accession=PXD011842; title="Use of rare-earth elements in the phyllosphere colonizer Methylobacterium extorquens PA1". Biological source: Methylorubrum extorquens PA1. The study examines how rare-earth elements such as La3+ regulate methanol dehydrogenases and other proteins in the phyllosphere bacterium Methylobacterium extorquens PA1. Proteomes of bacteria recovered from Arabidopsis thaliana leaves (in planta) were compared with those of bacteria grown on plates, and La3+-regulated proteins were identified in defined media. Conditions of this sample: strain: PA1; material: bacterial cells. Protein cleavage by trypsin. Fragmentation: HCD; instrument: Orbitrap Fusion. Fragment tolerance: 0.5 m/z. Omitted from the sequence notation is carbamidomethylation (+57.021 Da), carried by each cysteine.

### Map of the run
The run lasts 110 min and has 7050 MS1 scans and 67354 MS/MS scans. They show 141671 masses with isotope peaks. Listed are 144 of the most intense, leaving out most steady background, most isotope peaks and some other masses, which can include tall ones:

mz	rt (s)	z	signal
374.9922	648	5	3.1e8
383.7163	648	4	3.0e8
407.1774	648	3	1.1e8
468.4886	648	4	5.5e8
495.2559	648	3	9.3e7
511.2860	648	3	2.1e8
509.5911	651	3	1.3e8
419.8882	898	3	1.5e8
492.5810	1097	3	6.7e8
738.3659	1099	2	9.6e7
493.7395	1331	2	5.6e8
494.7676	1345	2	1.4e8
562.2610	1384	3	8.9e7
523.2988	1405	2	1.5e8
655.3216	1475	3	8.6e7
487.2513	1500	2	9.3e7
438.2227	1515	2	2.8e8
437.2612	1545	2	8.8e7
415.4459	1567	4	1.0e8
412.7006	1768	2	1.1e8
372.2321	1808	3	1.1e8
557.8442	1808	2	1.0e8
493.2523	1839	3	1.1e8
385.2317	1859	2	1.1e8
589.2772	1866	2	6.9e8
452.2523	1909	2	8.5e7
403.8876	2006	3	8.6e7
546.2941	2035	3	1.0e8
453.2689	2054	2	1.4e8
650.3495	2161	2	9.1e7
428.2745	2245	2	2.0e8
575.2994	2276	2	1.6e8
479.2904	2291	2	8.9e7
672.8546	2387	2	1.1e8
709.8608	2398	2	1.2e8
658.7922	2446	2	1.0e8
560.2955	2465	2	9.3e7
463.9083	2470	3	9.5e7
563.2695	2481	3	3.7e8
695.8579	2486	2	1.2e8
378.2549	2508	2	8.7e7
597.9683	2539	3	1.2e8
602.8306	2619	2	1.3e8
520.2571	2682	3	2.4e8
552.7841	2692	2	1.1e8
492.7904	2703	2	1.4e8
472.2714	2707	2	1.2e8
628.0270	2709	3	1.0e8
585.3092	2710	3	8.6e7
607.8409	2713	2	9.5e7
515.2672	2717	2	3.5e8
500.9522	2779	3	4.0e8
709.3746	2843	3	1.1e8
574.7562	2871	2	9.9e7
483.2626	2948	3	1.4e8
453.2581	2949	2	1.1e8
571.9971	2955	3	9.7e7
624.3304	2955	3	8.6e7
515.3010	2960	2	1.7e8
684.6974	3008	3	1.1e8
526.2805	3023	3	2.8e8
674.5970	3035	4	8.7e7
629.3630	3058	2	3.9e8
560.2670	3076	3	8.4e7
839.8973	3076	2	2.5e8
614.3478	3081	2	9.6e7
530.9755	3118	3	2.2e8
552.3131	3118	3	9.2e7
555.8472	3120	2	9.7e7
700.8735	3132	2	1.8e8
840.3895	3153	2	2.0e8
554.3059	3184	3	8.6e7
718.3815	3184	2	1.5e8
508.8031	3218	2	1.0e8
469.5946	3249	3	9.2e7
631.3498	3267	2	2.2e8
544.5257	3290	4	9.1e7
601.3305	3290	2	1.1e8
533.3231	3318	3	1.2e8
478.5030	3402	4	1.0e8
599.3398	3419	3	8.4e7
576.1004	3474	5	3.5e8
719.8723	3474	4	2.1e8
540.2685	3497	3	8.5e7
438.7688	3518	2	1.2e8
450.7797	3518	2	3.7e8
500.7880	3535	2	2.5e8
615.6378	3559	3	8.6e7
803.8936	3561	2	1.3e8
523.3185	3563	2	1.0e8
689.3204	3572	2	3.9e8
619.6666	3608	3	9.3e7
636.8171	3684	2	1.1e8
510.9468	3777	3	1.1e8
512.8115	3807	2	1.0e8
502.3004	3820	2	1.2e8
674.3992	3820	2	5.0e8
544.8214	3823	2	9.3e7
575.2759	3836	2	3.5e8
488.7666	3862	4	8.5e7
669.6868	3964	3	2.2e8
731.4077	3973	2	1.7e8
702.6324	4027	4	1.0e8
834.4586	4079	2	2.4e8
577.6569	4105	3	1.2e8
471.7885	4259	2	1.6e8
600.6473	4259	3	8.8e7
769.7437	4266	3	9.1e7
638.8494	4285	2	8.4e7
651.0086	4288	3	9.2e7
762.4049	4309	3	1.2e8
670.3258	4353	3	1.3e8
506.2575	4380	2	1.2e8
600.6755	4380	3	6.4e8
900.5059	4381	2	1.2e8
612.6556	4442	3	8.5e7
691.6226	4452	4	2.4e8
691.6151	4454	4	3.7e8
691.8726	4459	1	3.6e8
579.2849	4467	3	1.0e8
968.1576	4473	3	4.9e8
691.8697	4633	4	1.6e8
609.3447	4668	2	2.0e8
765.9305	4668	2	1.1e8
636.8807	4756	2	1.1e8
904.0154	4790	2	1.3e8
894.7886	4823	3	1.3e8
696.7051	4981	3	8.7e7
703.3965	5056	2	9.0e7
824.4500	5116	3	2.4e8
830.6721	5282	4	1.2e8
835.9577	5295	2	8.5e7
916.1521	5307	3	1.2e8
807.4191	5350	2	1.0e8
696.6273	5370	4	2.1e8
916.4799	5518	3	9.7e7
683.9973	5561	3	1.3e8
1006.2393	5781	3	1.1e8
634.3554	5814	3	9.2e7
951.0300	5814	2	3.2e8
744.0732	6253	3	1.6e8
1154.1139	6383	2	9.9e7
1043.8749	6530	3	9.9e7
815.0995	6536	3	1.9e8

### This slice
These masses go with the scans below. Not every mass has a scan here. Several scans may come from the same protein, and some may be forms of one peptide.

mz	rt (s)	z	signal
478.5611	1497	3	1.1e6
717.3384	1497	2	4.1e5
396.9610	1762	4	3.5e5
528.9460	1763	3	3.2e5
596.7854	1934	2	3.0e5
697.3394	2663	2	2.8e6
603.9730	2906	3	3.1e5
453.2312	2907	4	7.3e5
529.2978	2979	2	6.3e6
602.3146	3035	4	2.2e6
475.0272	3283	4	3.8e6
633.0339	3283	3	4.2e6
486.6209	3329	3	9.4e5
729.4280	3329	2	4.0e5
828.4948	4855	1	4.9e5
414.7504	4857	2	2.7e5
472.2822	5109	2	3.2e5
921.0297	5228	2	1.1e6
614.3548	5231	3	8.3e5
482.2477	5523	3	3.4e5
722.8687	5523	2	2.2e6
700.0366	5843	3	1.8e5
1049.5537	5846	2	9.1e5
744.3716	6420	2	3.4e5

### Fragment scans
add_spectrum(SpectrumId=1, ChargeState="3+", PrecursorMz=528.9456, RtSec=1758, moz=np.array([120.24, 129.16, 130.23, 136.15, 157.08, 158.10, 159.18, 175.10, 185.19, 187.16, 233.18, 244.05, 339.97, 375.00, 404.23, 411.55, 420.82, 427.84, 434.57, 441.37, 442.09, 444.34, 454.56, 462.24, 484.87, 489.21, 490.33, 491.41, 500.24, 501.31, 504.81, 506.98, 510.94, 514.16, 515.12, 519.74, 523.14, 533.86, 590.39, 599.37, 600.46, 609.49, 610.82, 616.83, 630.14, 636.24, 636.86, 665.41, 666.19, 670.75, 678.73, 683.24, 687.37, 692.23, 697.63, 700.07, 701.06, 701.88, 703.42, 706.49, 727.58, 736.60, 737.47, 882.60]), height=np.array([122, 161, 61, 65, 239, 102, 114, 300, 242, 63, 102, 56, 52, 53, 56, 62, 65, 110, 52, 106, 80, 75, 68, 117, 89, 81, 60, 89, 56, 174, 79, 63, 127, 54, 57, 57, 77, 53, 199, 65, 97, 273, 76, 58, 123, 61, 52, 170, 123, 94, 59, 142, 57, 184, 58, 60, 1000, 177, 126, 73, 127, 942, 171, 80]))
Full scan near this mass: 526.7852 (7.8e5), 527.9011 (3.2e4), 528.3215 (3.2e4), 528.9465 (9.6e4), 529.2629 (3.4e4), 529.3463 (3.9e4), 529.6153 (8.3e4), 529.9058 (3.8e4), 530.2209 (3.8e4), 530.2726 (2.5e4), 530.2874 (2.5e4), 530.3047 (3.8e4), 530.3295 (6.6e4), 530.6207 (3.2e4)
Fragment ions:
- 175.10: y1
- 489.21: y4
- 590.39: y5
- 703.42: y6
- 420.82: y7++
- 630.14: y10++
- 665.41: y11++
- 701.06: y12++
- 736.60: y13++
- 491.41: y13+++
- 185.19: b2
- 882.60: b8
- 442.09: b8++
- 157.08: a2 or y1-H2O
- 727.58: y13-H2O++ or b7-H2O
- 120.24: Imm-F
Assignment: IAAAFRDHLTAQDR
Estimated confidence: 99%
From: Phosphoesterase HXTX (BK022_23180, A0A1S1P0Q7, Methylorubrum extorquens)

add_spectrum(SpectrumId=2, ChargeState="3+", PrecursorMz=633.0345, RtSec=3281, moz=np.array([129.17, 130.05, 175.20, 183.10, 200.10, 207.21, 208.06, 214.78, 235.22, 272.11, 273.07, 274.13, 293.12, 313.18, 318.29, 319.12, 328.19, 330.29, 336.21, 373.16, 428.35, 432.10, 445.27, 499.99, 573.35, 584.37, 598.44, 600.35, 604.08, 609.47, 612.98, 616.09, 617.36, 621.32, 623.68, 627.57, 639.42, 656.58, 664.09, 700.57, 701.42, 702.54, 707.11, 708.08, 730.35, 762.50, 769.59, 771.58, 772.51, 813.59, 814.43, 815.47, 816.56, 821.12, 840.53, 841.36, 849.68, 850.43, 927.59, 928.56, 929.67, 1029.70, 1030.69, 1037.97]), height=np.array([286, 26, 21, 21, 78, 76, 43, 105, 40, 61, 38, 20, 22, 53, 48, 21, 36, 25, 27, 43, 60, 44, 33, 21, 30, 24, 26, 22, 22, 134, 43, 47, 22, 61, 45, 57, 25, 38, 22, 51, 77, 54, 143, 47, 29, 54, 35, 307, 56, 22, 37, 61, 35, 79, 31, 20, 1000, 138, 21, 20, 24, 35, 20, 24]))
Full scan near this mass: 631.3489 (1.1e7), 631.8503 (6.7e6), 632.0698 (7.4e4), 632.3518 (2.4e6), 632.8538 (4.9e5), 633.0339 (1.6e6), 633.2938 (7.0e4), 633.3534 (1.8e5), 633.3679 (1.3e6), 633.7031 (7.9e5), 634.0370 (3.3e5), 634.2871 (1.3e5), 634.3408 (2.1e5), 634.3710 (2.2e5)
Fragment ions:
- 175.20: y1
- 428.35: y3
- 214.78: y3++
- 584.37: y10++
- 707.11: y13++
- 771.58: y14++
- 821.12: y15++
- 849.68: y16++
- 609.47: y17+++
- 200.10: b2
- 129.17: b3++
- 730.35: b8
- 621.32: b13++
- 813.59: b16++
- 183.10: b2-NH3
Assignment: AKGVETSGITAIILDRPR
Estimated confidence: 99%
From: Fructose-1,6-bisphosphatase (glpX, A0A1S1NZH6, Methylorubrum extorquens)

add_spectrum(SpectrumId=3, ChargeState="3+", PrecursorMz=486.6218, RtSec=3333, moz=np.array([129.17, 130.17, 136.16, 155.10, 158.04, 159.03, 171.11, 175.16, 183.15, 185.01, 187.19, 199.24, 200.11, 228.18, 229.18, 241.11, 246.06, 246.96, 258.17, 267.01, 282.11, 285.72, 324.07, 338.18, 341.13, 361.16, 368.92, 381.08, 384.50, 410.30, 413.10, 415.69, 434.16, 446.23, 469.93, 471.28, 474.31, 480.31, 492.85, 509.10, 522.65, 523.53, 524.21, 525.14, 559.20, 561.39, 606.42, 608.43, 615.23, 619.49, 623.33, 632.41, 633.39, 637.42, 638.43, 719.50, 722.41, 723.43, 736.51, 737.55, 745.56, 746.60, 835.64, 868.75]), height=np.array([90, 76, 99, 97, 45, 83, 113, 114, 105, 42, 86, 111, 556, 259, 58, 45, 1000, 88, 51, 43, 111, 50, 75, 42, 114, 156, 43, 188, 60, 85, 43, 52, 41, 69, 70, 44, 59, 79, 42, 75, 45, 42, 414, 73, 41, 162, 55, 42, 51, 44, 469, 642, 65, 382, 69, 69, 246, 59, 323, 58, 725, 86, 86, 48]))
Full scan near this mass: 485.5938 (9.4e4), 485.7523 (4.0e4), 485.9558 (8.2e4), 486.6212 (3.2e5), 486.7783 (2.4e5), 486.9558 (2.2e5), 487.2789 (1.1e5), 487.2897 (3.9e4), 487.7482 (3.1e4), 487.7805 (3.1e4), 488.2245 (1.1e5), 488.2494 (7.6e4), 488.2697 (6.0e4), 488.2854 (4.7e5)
Fragment ions:
- 175.16: y1
- 246.06: y2
- 361.16: y3
- 524.21: y4
- 623.33: y5
- 722.41: y6
- 228.18: b2
- 637.42: b6
- 736.51: b7
- 368.92: b7++
- 835.64: b8
- 719.50: b7-NH3
- 200.11: a2
- 136.16: Imm-Y
- 525.14: y4 iso1
- 638.43: b6 iso1
- 723.43: y6 iso1
- 737.55: b7 iso1
Assignment: NLKPLAVVVYDAR
Estimated confidence: 99%
From: GlcG protein (BK022_14745, A0A1S1P455, Methylorubrum extorquens)

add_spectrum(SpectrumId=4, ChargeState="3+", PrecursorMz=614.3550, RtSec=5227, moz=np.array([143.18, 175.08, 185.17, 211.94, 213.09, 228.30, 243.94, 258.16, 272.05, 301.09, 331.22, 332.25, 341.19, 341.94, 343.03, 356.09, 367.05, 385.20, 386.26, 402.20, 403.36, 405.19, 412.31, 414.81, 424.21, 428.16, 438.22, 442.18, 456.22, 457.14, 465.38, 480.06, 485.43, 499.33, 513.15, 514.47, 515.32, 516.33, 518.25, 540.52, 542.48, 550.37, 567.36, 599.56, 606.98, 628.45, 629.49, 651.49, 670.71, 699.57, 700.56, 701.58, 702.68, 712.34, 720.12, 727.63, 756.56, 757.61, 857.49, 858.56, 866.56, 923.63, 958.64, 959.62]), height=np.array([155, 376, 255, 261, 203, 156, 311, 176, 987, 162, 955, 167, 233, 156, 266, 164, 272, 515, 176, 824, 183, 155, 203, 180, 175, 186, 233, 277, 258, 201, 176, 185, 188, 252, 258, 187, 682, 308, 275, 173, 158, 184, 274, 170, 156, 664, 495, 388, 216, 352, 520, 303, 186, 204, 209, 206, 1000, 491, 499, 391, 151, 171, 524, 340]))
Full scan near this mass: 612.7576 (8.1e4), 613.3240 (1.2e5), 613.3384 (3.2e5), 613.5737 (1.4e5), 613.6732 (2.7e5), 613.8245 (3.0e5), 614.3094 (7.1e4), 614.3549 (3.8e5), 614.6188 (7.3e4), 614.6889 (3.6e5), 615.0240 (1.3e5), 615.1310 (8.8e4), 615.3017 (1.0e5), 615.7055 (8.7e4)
Fragment ions:
- 175.08: y1
- 331.22: y3
- 402.20: y4
- 515.32: y5
- 258.16: y5++
- 628.45: y6
- 699.57: y7
- 756.56: y8
- 857.49: y9
- 958.64: y10
- 480.06: y10++
- 272.05: b3
- 385.20: b4
- 442.18: b10++
- 386.26: b4 iso1
- 403.36: y4 iso1
- 516.33: y5 iso1
- 757.61: y8 iso1
- 959.62: y10 iso1
Assignment: GDVIVAATGVTTGALLAGVR
Estimated confidence: 99%
From: Fructose-1,6-bisphosphatase (glpX, A0A1S1NZH6, Methylorubrum extorquens)

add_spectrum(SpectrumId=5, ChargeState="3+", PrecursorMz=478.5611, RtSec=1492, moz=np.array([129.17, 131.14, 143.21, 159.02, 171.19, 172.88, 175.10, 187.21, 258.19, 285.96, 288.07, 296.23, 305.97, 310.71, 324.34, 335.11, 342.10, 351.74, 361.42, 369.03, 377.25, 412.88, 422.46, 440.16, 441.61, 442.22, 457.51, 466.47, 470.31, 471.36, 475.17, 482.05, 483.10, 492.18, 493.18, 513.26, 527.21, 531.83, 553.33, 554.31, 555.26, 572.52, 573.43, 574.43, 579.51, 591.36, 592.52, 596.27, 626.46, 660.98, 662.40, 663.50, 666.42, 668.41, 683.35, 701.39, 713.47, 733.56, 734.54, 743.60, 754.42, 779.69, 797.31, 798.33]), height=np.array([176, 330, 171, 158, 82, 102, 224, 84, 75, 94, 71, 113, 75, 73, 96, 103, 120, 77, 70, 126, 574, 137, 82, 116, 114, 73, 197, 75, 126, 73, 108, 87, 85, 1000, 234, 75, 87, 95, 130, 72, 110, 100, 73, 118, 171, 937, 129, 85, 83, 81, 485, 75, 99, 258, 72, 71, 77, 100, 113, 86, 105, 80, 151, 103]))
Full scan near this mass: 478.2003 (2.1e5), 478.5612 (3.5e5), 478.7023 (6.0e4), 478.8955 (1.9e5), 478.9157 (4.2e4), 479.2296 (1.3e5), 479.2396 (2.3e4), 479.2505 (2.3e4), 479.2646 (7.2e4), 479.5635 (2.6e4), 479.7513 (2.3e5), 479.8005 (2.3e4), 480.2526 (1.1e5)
Fragment ions:
- 175.10: y1
- 377.25: y3
- 492.18: y4
- 591.36: y5
- 296.23: y5++
- 662.40: y6
- 258.19: b2
- 701.39: b6
- 555.26: b5-H2O
- 683.35: b6-H2O
- 754.42: b7-H2O
- 422.46: b8++ or y8-H2O++
- 493.18: y4 iso1
- 592.52: y5 iso1
- 663.50: y6 iso1
Assignment: EKEADQAAVDAMR
Estimated confidence: 99%
From: Fructose-1,6-bisphosphatase (glpX, A0A1S1NZH6, Methylorubrum extorquens)

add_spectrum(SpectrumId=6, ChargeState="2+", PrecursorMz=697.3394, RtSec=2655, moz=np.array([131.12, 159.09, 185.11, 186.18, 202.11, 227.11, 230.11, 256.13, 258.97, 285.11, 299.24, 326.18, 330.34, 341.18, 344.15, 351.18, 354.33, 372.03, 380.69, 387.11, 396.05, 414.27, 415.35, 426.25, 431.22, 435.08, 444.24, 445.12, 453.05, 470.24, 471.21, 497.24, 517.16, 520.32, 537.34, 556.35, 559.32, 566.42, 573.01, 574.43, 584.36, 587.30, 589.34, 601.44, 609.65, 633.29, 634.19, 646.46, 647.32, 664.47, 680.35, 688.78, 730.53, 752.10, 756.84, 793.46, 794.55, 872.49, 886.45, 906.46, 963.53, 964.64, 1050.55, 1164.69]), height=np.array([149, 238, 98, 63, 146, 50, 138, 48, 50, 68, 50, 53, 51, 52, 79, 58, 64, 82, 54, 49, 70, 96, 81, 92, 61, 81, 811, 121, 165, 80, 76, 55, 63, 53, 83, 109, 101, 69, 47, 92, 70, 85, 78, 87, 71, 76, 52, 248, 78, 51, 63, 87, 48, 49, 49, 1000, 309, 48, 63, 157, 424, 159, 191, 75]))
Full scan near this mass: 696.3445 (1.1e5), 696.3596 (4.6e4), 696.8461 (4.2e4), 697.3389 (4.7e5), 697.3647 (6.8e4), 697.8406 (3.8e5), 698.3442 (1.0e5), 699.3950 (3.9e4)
Fragment ions:
- 444.24: y4
- 559.32: y5
- 646.46: y6
- 793.46: y7
- 906.46: y8
- 963.53: y9
- 1050.55: y10
- 1164.69: y11
- 159.09: b2
- 230.11: b3
- 344.15: b4
- 431.22: b5
- 601.44: b7
- 426.25: y4-H2O
- 326.18: b4-H2O
- 414.27: b5-NH3
- 470.24: b6-H2O
- 584.36: b7-NH3
- 131.12: a2
- 202.11: a3
- 445.12: y4 iso1
- 647.32: y6 iso1
- 794.55: y7 iso1
- 964.64: y9 iso1
Assignment: SAANSGIFSDPTAR
Estimated confidence: 99%
From: Fructose-1,6-bisphosphatase (glpX, A0A1S1NZH6, Methylorubrum extorquens)

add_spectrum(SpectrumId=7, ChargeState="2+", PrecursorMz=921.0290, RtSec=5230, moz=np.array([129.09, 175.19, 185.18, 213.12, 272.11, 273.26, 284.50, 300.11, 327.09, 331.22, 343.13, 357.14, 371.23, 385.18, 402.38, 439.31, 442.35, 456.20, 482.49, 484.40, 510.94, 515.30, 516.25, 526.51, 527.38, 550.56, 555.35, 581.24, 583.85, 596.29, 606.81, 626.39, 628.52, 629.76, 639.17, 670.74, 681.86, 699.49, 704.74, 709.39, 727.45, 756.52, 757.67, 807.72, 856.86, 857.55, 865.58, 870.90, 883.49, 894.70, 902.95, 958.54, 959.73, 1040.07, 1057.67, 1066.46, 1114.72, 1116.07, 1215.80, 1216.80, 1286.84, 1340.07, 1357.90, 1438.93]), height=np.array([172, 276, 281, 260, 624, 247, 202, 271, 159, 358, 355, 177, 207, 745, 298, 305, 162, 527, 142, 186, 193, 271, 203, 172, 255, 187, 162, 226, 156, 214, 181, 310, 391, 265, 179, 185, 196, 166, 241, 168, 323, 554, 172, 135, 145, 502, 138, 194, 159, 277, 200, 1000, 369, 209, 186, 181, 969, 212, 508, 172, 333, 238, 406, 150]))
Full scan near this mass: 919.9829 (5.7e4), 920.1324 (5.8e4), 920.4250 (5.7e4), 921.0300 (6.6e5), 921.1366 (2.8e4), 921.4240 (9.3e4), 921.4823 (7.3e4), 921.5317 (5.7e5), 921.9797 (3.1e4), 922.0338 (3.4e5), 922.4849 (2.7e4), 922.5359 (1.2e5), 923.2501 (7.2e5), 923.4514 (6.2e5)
Same neutral mass as scan 4, in a different charge state and at about the same time. Recurring here: that scan's y3, y4, y5, y6, y7, y8, y9 and y10.
Fragment ions:
- 175.19: y1
- 331.22: y3
- 402.38: y4
- 515.30: y5
- 628.52: y6
- 699.49: y7
- 756.52: y8
- 857.55: y9
- 958.54: y10
- 1057.67: y11
- 1114.72: y12
- 1215.80: y13
- 1286.84: y14
- 1357.90: y15
- 272.11: b3
- 385.18: b4
- 484.40: b5
- 555.35: b6
- 626.39: b7
- 727.45: b8
- 883.49: b10
- 1438.93: y16-H2O
- 709.39: b8-H2O
- 865.58: b10-H2O
- 527.38: a6
- 757.67: y8 iso1
- 959.73: y10 iso1
- 1216.80: y13 iso1
Assignment: GDVIVAATGVTTGALLAGVR
Estimated confidence: 99%
From: Fructose-1,6-bisphosphatase (glpX, A0A1S1NZH6, Methylorubrum extorquens)

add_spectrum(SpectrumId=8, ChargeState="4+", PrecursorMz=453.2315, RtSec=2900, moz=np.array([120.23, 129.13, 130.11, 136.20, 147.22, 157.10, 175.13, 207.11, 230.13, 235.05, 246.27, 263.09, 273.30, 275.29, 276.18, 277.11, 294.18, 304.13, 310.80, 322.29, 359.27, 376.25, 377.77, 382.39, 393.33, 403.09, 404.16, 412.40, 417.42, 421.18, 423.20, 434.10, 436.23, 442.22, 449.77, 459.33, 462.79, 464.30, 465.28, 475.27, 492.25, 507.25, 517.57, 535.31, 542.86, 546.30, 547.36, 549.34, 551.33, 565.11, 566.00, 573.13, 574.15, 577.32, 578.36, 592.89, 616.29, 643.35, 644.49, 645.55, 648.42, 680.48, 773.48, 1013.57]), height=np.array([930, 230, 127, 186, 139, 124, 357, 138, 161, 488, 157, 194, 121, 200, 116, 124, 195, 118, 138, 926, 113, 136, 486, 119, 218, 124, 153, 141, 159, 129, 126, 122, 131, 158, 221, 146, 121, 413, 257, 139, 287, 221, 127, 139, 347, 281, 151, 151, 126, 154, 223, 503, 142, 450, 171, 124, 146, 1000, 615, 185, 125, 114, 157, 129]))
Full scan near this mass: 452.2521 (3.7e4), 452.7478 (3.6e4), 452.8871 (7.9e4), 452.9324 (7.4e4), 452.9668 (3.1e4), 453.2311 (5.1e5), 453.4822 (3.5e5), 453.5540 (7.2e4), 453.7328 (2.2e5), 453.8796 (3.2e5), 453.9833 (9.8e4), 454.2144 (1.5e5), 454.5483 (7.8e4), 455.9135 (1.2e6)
Fragment ions:
- 175.13: y1
- 459.33: y3
- 230.13: y3++
- 546.30: y4
- 643.35: y5
- 542.86: y14+++
- 393.33: b4
- 464.30: b5
- 577.32: b6
- 648.42: b7
- 442.22: y3-NH3
- 294.18: a3
- 549.34: a6
- 157.10: y1-H2O or a2
- 304.13: b3-H2O or y2-H2O
- 322.29: y2 or b3
- 120.23: Imm-F
- 578.36: b6 iso1
Assignment: ALHAALAQDFEPSHFR
Estimated confidence: 99%
From: Phosphoesterase HXTX (BK022_23180, A0A1S1P0Q7, Methylorubrum extorquens)

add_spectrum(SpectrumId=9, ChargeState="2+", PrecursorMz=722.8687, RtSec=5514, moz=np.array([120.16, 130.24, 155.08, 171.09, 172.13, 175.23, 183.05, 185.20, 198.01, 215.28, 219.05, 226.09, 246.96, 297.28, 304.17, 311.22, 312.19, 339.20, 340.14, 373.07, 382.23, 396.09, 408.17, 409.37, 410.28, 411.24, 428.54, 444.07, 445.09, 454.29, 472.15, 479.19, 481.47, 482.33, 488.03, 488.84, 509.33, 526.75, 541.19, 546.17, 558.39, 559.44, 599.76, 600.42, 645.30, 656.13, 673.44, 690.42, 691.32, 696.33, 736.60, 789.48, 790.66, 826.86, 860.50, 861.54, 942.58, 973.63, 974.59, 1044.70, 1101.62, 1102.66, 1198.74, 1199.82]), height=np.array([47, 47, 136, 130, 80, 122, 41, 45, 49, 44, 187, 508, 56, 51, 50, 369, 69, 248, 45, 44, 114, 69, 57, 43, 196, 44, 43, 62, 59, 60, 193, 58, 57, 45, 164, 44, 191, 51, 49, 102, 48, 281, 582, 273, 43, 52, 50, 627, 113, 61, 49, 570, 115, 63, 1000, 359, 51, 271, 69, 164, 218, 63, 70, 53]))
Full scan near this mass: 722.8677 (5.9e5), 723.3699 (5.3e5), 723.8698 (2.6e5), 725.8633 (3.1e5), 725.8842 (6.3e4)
Fragment ions:
- 175.23: y1
- 304.17: y2
- 559.44: y5
- 690.42: y6
- 789.48: y7
- 860.50: y8
- 973.63: y9
- 1044.70: y10
- 1101.62: y11
- 1198.74: y12
- 599.76: y12++
- 472.15: b5
- 673.44: y6-NH3
- 454.29: b5-H2O
- 219.05: a2
- 691.32: y6 iso1
- 790.66: y7 iso1
- 861.54: y8 iso1
- 974.59: y9 iso1
- 1102.66: y11 iso1
- 1199.82: y12 iso1
Assignment: DMPGAIAVMALAER
Estimated confidence: 99%
From: Fructose-1,6-bisphosphatase (glpX, A0A1S1NZH6, Methylorubrum extorquens)

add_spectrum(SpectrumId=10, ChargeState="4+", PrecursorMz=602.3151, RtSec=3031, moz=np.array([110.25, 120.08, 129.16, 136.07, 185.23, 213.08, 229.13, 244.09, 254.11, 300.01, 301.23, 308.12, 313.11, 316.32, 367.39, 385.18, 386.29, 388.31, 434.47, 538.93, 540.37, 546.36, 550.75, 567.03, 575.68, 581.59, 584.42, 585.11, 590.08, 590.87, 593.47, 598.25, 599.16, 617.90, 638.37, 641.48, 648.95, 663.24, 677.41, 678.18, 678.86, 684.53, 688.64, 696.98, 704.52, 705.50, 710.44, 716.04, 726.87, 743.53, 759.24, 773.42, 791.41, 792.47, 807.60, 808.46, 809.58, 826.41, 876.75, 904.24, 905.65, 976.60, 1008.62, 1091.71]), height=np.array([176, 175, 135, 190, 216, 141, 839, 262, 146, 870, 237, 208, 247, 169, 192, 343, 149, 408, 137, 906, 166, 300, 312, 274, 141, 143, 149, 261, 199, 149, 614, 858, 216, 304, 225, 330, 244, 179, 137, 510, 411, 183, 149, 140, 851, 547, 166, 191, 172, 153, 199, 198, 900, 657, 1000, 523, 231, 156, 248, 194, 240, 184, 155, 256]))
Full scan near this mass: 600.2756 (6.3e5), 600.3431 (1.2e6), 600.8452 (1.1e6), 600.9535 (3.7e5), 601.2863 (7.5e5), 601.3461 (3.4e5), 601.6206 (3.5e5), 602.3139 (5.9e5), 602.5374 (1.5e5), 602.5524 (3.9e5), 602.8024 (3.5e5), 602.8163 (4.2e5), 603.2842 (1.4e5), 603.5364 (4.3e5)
Fragment ions: none made
Assignment: none found

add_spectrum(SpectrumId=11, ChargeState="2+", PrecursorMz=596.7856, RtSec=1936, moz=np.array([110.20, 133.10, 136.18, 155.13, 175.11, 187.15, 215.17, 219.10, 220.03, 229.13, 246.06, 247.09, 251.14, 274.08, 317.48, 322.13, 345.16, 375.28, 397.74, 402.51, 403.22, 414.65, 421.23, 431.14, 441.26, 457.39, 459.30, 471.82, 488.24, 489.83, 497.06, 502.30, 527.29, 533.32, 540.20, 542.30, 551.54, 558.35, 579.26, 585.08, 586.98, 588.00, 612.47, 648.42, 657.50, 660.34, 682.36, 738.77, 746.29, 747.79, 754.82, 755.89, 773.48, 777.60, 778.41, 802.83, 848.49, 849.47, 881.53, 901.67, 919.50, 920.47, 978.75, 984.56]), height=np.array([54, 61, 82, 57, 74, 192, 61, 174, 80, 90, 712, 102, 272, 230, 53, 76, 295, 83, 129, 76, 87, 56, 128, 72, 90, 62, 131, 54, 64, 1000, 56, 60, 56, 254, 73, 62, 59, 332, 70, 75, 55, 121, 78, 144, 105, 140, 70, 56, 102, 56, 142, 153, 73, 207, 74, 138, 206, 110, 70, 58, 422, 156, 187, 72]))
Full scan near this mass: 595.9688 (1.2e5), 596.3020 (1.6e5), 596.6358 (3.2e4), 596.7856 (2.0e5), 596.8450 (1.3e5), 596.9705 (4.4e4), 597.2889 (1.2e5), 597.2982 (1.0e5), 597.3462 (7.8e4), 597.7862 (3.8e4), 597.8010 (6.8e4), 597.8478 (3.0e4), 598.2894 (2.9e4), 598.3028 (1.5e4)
Fragment ions:
- 175.11: y1
- 375.28: y3
- 533.32: y5
- 648.42: y6
- 848.49: y8
- 919.50: y9
- 274.08: b2
- 345.16: b3
- 660.34: b6
- 459.30: y4-NH3
- 527.29: b5-H2O
- 133.10: a1
- 246.06: a2
- 588.00: precursor-H2O++
- 849.47: y8 iso1
- 920.47: y9 iso1
Assignment: CLAAEDGTSLR
Estimated confidence: 99%
From: GlcG protein (BK022_14745, A0A1S1P455, Methylorubrum extorquens)

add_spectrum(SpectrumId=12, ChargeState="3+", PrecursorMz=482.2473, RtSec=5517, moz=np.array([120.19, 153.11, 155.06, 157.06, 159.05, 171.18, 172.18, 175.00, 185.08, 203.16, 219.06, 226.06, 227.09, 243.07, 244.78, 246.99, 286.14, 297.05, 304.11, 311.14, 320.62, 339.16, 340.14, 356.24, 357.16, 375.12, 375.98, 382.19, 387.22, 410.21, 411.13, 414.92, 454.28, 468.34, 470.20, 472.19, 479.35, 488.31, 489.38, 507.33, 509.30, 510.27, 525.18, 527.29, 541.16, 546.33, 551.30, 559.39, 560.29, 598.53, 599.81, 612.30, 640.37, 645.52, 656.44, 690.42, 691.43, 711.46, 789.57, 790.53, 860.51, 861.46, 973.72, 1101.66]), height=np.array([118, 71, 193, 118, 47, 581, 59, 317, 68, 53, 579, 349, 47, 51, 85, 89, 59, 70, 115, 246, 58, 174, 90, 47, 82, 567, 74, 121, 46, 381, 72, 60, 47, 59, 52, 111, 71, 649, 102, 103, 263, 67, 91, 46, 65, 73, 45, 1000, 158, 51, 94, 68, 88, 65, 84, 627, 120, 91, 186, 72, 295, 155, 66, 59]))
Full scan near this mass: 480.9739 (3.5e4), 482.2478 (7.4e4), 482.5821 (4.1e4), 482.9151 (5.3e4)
The same neutral mass as scan 9, at another charge and at about the same time. Shared peaks include that scan's y2, y5, y6, y7, y8, y9, y11 and y12++.
Fragment ions:
- 175.00: y1
- 304.11: y2
- 375.12: y3
- 488.31: y4
- 244.78: y4++
- 559.39: y5
- 690.42: y6
- 789.57: y7
- 860.51: y8
- 973.72: y9
- 1101.66: y11
- 551.30: y11++
- 599.81: y12++
- 246.99: b2
- 472.19: b5
- 479.35: b10++
- 157.06: y1-H2O
- 286.14: y2-H2O
- 357.16: y3-H2O
- 454.28: b5-H2O
- 219.06: a2
- 656.44: b7 or y13-H2O++
- 375.98: y3 iso1
- 489.38: y4 iso1
- 560.29: y5 iso1
- 691.43: y6 iso1
- 790.53: y7 iso1
- 861.46: y8 iso1
Assignment: DMPGAIAVMALAER
Estimated confidence: 99%
From: Fructose-1,6-bisphosphatase (glpX, A0A1S1NZH6, Methylorubrum extorquens)

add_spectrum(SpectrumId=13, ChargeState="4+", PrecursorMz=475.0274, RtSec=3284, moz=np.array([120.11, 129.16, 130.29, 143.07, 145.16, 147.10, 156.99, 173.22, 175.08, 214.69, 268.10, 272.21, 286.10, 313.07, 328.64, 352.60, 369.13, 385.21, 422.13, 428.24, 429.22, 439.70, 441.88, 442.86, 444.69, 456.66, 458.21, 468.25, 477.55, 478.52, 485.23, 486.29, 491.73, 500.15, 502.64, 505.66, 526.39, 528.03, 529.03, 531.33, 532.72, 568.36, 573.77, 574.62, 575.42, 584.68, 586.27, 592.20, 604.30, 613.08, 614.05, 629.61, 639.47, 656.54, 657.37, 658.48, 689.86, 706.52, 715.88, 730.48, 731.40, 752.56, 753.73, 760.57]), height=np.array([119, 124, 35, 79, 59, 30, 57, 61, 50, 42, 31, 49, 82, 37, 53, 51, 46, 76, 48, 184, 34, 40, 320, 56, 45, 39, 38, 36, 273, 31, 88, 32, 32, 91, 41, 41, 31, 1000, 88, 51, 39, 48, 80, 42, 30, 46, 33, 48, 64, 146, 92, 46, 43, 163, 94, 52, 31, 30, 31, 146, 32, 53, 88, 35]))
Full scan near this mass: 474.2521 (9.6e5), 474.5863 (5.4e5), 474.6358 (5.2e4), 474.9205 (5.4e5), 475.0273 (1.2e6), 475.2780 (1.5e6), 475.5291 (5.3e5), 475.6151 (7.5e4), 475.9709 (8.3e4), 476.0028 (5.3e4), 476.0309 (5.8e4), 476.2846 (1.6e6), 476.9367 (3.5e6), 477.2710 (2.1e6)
Same neutral mass as scan 2, at another charge and at about the same time. Shared peaks include that scan's b3++, b8, y1 and y3.
Fragment ions:
- 175.08: y1
- 428.24: y3
- 441.88: y7++
- 477.55: y8++
- 528.03: y9++
- 613.08: y11++
- 129.16: b3++
- 485.23: b5
- 586.27: b6
- 730.48: b8
- 656.54: y5 or y12++
- 429.22: y3 iso1
- 486.29: b5 iso1
- 731.40: b8 iso1
Assignment: AKGVETSGITAIILDRPR
Estimated confidence: 99%
From: Fructose-1,6-bisphosphatase (glpX, A0A1S1NZH6, Methylorubrum extorquens)

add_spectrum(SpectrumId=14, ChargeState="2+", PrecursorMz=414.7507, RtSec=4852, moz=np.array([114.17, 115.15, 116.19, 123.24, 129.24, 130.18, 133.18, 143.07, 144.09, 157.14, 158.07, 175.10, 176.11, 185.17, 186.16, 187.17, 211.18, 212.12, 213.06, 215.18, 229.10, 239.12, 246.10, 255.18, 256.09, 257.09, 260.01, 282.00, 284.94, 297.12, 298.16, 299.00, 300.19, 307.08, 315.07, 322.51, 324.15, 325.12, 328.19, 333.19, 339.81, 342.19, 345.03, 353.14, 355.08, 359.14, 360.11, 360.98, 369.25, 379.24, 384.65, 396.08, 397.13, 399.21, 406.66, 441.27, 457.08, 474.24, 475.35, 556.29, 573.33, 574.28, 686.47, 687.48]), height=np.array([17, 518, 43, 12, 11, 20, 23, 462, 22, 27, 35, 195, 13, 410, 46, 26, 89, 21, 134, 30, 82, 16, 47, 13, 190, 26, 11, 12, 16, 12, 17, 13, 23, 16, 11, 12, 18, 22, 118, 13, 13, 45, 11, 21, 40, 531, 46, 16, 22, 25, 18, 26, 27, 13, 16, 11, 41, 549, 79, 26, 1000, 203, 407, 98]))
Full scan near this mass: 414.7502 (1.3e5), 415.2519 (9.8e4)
Fragment ions:
- 175.10: y1
- 246.10: y2
- 359.14: y3
- 474.24: y4
- 573.33: y5
- 379.24: y7++
- 185.17: b2
- 256.09: b3
- 355.08: b4
- 158.07: y1-NH3
- 229.10: y2-NH3
- 342.19: y3-NH3
- 556.29: y5-NH3
- 360.11: y3 iso1
- 475.35: y4 iso1
- 574.28: y5 iso1
Assignment: ALAVDIAR
Estimated confidence: 99%
From: DNA ligase-associated DEXH box helicase (BK022_03190, A0A1S1PB88, Methylorubrum extorquens)

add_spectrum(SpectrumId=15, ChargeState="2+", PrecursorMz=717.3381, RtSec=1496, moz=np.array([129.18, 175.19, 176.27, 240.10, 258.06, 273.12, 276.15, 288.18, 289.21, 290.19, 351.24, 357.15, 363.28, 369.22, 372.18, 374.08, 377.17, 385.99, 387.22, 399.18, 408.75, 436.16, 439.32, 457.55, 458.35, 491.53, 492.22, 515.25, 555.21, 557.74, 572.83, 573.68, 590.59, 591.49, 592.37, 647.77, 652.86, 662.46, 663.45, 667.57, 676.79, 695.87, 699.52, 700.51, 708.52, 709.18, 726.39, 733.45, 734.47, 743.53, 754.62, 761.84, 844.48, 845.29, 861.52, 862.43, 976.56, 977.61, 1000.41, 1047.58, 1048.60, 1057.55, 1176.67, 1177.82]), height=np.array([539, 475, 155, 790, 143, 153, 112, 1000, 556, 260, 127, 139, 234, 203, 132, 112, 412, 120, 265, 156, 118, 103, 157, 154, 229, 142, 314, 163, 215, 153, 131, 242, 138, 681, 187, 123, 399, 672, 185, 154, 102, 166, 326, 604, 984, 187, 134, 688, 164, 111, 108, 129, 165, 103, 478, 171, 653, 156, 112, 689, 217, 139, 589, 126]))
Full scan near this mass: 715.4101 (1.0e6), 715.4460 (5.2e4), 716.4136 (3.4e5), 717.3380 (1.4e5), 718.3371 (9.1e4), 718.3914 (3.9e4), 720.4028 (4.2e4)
The same neutral mass as scan 5, in a different charge state and at about the same time. Shared peaks include that scan's y1, y3, y4, y5 and y6.
Fragment ions:
- 175.19: y1
- 377.17: y3
- 492.22: y4
- 591.49: y5
- 662.46: y6
- 733.45: y7
- 861.52: y8
- 976.56: y9
- 1047.58: y10
- 1176.67: y11
- 652.86: y12++
- 387.22: b3
- 458.35: b4
- 351.24: b6++
- 1057.55: b10
- 288.18: y2-H2O
- 844.48: y8-NH3
- 369.22: b3-H2O
- 708.52: precursor-H2O++
- 592.37: y5 iso1
- 663.45: y6 iso1
- 734.47: y7 iso1
- 845.29: y8-NH3 iso1
- 862.43: y8 iso1
- 977.61: y9 iso1
- 1048.60: y10 iso1
- 1177.82: y11 iso1
Assignment: EKEADQAAVDAMR
Estimated confidence: 99%
From: Fructose-1,6-bisphosphatase (glpX, A0A1S1NZH6, Methylorubrum extorquens)

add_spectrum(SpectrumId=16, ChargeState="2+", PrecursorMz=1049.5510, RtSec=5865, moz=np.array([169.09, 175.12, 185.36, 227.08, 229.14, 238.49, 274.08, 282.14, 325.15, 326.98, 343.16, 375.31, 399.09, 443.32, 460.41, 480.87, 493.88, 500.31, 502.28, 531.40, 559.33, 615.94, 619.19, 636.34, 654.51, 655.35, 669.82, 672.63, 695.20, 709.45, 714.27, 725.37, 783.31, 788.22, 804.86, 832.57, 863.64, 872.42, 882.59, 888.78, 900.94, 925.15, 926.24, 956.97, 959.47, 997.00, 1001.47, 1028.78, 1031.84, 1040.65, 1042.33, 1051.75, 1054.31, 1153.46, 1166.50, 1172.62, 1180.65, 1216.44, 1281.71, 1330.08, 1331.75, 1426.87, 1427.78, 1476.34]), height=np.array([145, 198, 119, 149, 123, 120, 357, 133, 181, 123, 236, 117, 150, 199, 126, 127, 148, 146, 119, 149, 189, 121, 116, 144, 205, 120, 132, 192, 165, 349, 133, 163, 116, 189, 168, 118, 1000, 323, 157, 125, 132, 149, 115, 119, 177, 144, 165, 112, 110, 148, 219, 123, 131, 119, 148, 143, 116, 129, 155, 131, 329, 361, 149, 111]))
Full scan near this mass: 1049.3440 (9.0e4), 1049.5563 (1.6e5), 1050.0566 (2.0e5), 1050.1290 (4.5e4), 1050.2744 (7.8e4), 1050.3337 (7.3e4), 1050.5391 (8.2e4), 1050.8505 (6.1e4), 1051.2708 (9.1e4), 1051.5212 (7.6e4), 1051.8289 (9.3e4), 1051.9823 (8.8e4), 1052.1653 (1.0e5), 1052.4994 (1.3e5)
Fragment ions:
- 175.12: y1
- 343.16: y3
- 959.47: y8
- 1216.44: y11
- 1426.87: y13
- 872.42: y16++
- 900.94: y17++
- 185.36: b2
- 672.63: b7
- 882.59: b9
- 229.14: y2-NH3
- 325.15: y3-H2O
- 863.64: y16-H2O++
- 654.51: b7-H2O
- 714.27: y6-NH3 or y13++
- 1427.78: y13 iso1
Assignment: IAIGPGYPLGTVDLDWSPAR
Estimated confidence: 99%
From: Fructose-1,6-bisphosphatase (glpX, A0A1S1NZH6, Methylorubrum extorquens)

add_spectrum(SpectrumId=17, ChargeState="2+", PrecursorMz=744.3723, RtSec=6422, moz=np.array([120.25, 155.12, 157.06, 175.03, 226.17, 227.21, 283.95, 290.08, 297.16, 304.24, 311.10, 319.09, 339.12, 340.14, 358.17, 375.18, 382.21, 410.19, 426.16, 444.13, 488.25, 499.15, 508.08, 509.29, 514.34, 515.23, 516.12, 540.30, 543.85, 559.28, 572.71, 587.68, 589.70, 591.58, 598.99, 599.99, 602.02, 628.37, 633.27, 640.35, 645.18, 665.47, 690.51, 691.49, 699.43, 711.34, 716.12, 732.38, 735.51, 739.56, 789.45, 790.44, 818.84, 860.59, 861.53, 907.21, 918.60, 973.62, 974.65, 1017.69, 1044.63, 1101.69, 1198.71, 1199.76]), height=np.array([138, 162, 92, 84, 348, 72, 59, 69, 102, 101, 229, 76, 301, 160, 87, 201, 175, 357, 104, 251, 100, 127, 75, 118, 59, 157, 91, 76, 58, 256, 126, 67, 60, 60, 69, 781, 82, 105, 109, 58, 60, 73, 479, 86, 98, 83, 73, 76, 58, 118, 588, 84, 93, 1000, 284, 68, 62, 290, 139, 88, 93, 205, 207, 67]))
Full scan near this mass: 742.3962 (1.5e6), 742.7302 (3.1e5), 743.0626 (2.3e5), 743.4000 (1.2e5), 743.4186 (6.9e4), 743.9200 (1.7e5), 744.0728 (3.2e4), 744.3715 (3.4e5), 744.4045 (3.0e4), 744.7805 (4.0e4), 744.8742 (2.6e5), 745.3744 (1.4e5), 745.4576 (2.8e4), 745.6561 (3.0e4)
Compared with scan 9, the neutral mass is about 43.01 Da heavier. Recurring here: that scan's y6, y7, y8, y9, y10, y11, y12 and y12++. Moved by the same mass: that scan's b5 to 515.23.
Fragment ions:
- 175.03: y1
- 304.24: y2
- 375.18: y3
- 488.25: y4
- 559.28: y5
- 690.51: y6
- 789.45: y7
- 860.59: y8
- 973.62: y9
- 1044.63: y10
- 1101.69: y11
- 1198.71: y12
- 599.99: y12++
- 665.47: y13++
- 290.08: b2
- 444.13: b4
- 515.23: b5
- 628.37: b6
- 699.43: b7
- 157.06: y1-H2O
- 358.17: y3-NH3
- 426.16: b4-H2O
- 735.51: precursor-H2O++
- 691.49: y6 iso1
- 790.44: y7 iso1
- 861.53: y8 iso1
- 974.65: y9 iso1
- 1199.76: y12 iso1
Assignment: [+43.0058]-DMPGAIAVMALAER
Estimated confidence: 85%
Lower-ranked matches: something unlisted [15%]
From: Fructose-1,6-bisphosphatase (glpX, A0A1S1NZH6, Methylorubrum extorquens)

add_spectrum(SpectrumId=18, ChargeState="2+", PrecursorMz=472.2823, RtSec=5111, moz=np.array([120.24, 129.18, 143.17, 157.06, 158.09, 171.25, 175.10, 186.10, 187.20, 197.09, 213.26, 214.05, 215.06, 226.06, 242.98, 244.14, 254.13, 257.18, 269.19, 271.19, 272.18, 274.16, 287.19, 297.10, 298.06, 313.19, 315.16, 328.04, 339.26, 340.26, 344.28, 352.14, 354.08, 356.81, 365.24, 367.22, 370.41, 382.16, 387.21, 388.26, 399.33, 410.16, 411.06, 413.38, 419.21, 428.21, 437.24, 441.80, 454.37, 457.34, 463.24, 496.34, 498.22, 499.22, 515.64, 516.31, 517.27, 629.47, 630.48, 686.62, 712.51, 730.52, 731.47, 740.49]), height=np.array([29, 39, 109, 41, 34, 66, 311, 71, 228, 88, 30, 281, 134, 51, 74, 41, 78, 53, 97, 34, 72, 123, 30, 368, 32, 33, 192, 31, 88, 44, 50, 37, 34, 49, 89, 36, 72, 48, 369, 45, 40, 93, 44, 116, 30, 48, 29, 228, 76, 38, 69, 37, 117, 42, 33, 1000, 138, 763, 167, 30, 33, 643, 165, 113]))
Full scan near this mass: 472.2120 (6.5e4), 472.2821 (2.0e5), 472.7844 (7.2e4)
Fragment ions:
- 175.10: y1
- 274.16: y2
- 387.21: y3
- 516.31: y4
- 629.47: y5
- 730.52: y6
- 214.05: b2
- 315.16: b3
- 428.21: b4
- 157.06: y1-H2O
- 257.18: y2-NH3
- 498.22: y4-H2O
- 712.51: y6-H2O
- 413.38: y7-H2O++
- 197.09: b2-NH3
- 297.10: b3-H2O
- 410.16: b4-H2O
- 186.10: a2
- 287.19: a3
- 388.26: y3 iso1
- 517.27: y4 iso1
- 630.48: y5 iso1
- 731.47: y6 iso1
Assignment: [+43.0058]-GLTLELVR
Estimated confidence: 80%
Lower-ranked matches: something unlisted [20%]
From: Fructose-1,6-bisphosphatase (glpX, A0A1S1NZH6, Methylorubrum extorquens), if the peptide is right

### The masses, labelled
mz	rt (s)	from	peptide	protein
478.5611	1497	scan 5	EKEADQAAVDAMR	glpX
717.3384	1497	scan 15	EKEADQAAVDAMR	glpX
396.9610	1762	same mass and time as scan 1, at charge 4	IAAAFRDHLTAQDR	Phosphoesterase HXTX (A0A1S1P0Q7)
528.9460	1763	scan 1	IAAAFRDHLTAQDR	Phosphoesterase HXTX (A0A1S1P0Q7)
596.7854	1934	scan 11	CLAAEDGTSLR	GlcG protein (A0A1S1P455)
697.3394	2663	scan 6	SAANSGIFSDPTAR	glpX
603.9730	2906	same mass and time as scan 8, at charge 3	ALHAALAQDFEPSHFR	Phosphoesterase HXTX (A0A1S1P0Q7)
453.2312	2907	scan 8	ALHAALAQDFEPSHFR	Phosphoesterase HXTX (A0A1S1P0Q7)
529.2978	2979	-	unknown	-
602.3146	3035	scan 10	unknown	-
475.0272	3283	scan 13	AKGVETSGITAIILDRPR	glpX
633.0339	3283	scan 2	AKGVETSGITAIILDRPR	glpX
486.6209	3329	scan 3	NLKPLAVVVYDAR	GlcG protein (A0A1S1P455)
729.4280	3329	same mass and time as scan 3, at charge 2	NLKPLAVVVYDAR	GlcG protein (A0A1S1P455)
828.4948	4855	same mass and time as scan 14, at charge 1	ALAVDIAR	DNA ligase-associated DEXH box helicase (A0A1S1PB88)
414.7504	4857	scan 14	ALAVDIAR	DNA ligase-associated DEXH box helicase (A0A1S1PB88)
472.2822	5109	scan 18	[+43.0058]-GLTLELVR (uncertain)	glpX, if the peptide is right
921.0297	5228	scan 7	GDVIVAATGVTTGALLAGVR	glpX
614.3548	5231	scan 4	GDVIVAATGVTTGALLAGVR	glpX
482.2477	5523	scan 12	DMPGAIAVMALAER	glpX
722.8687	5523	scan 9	DMPGAIAVMALAER	glpX
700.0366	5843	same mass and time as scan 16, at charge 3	IAIGPGYPLGTVDLDWSPAR	glpX
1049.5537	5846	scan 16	IAIGPGYPLGTVDLDWSPAR	glpX
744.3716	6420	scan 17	[+43.0058]-DMPGAIAVMALAER	glpX

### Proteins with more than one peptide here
- Scans 1 and 8: 2 peptides of Phosphoesterase HXTX (BK022_23180, A0A1S1P0Q7, Methylorubrum extorquens). These scans cover residues 98-111 and 131-146 of its 172 residues.
- Scans 2, 4, 5, 6, 7, 9, 12, 13, 15, 16 and 17: 6 peptides of Fructose-1,6-bisphosphatase (glpX, A0A1S1NZH6, Methylorubrum extorquens). These scans cover residues 2-15, 41-53, 108-121, 135-154, 162-179 and 277-296 of its 331 residues. Scan 18 may belong here too.
- Scans 3 and 11: 2 peptides of GlcG protein (BK022_14745, A0A1S1P455, Methylorubrum extorquens). These scans cover residues 24-36 and 41-51 of its 145 residues.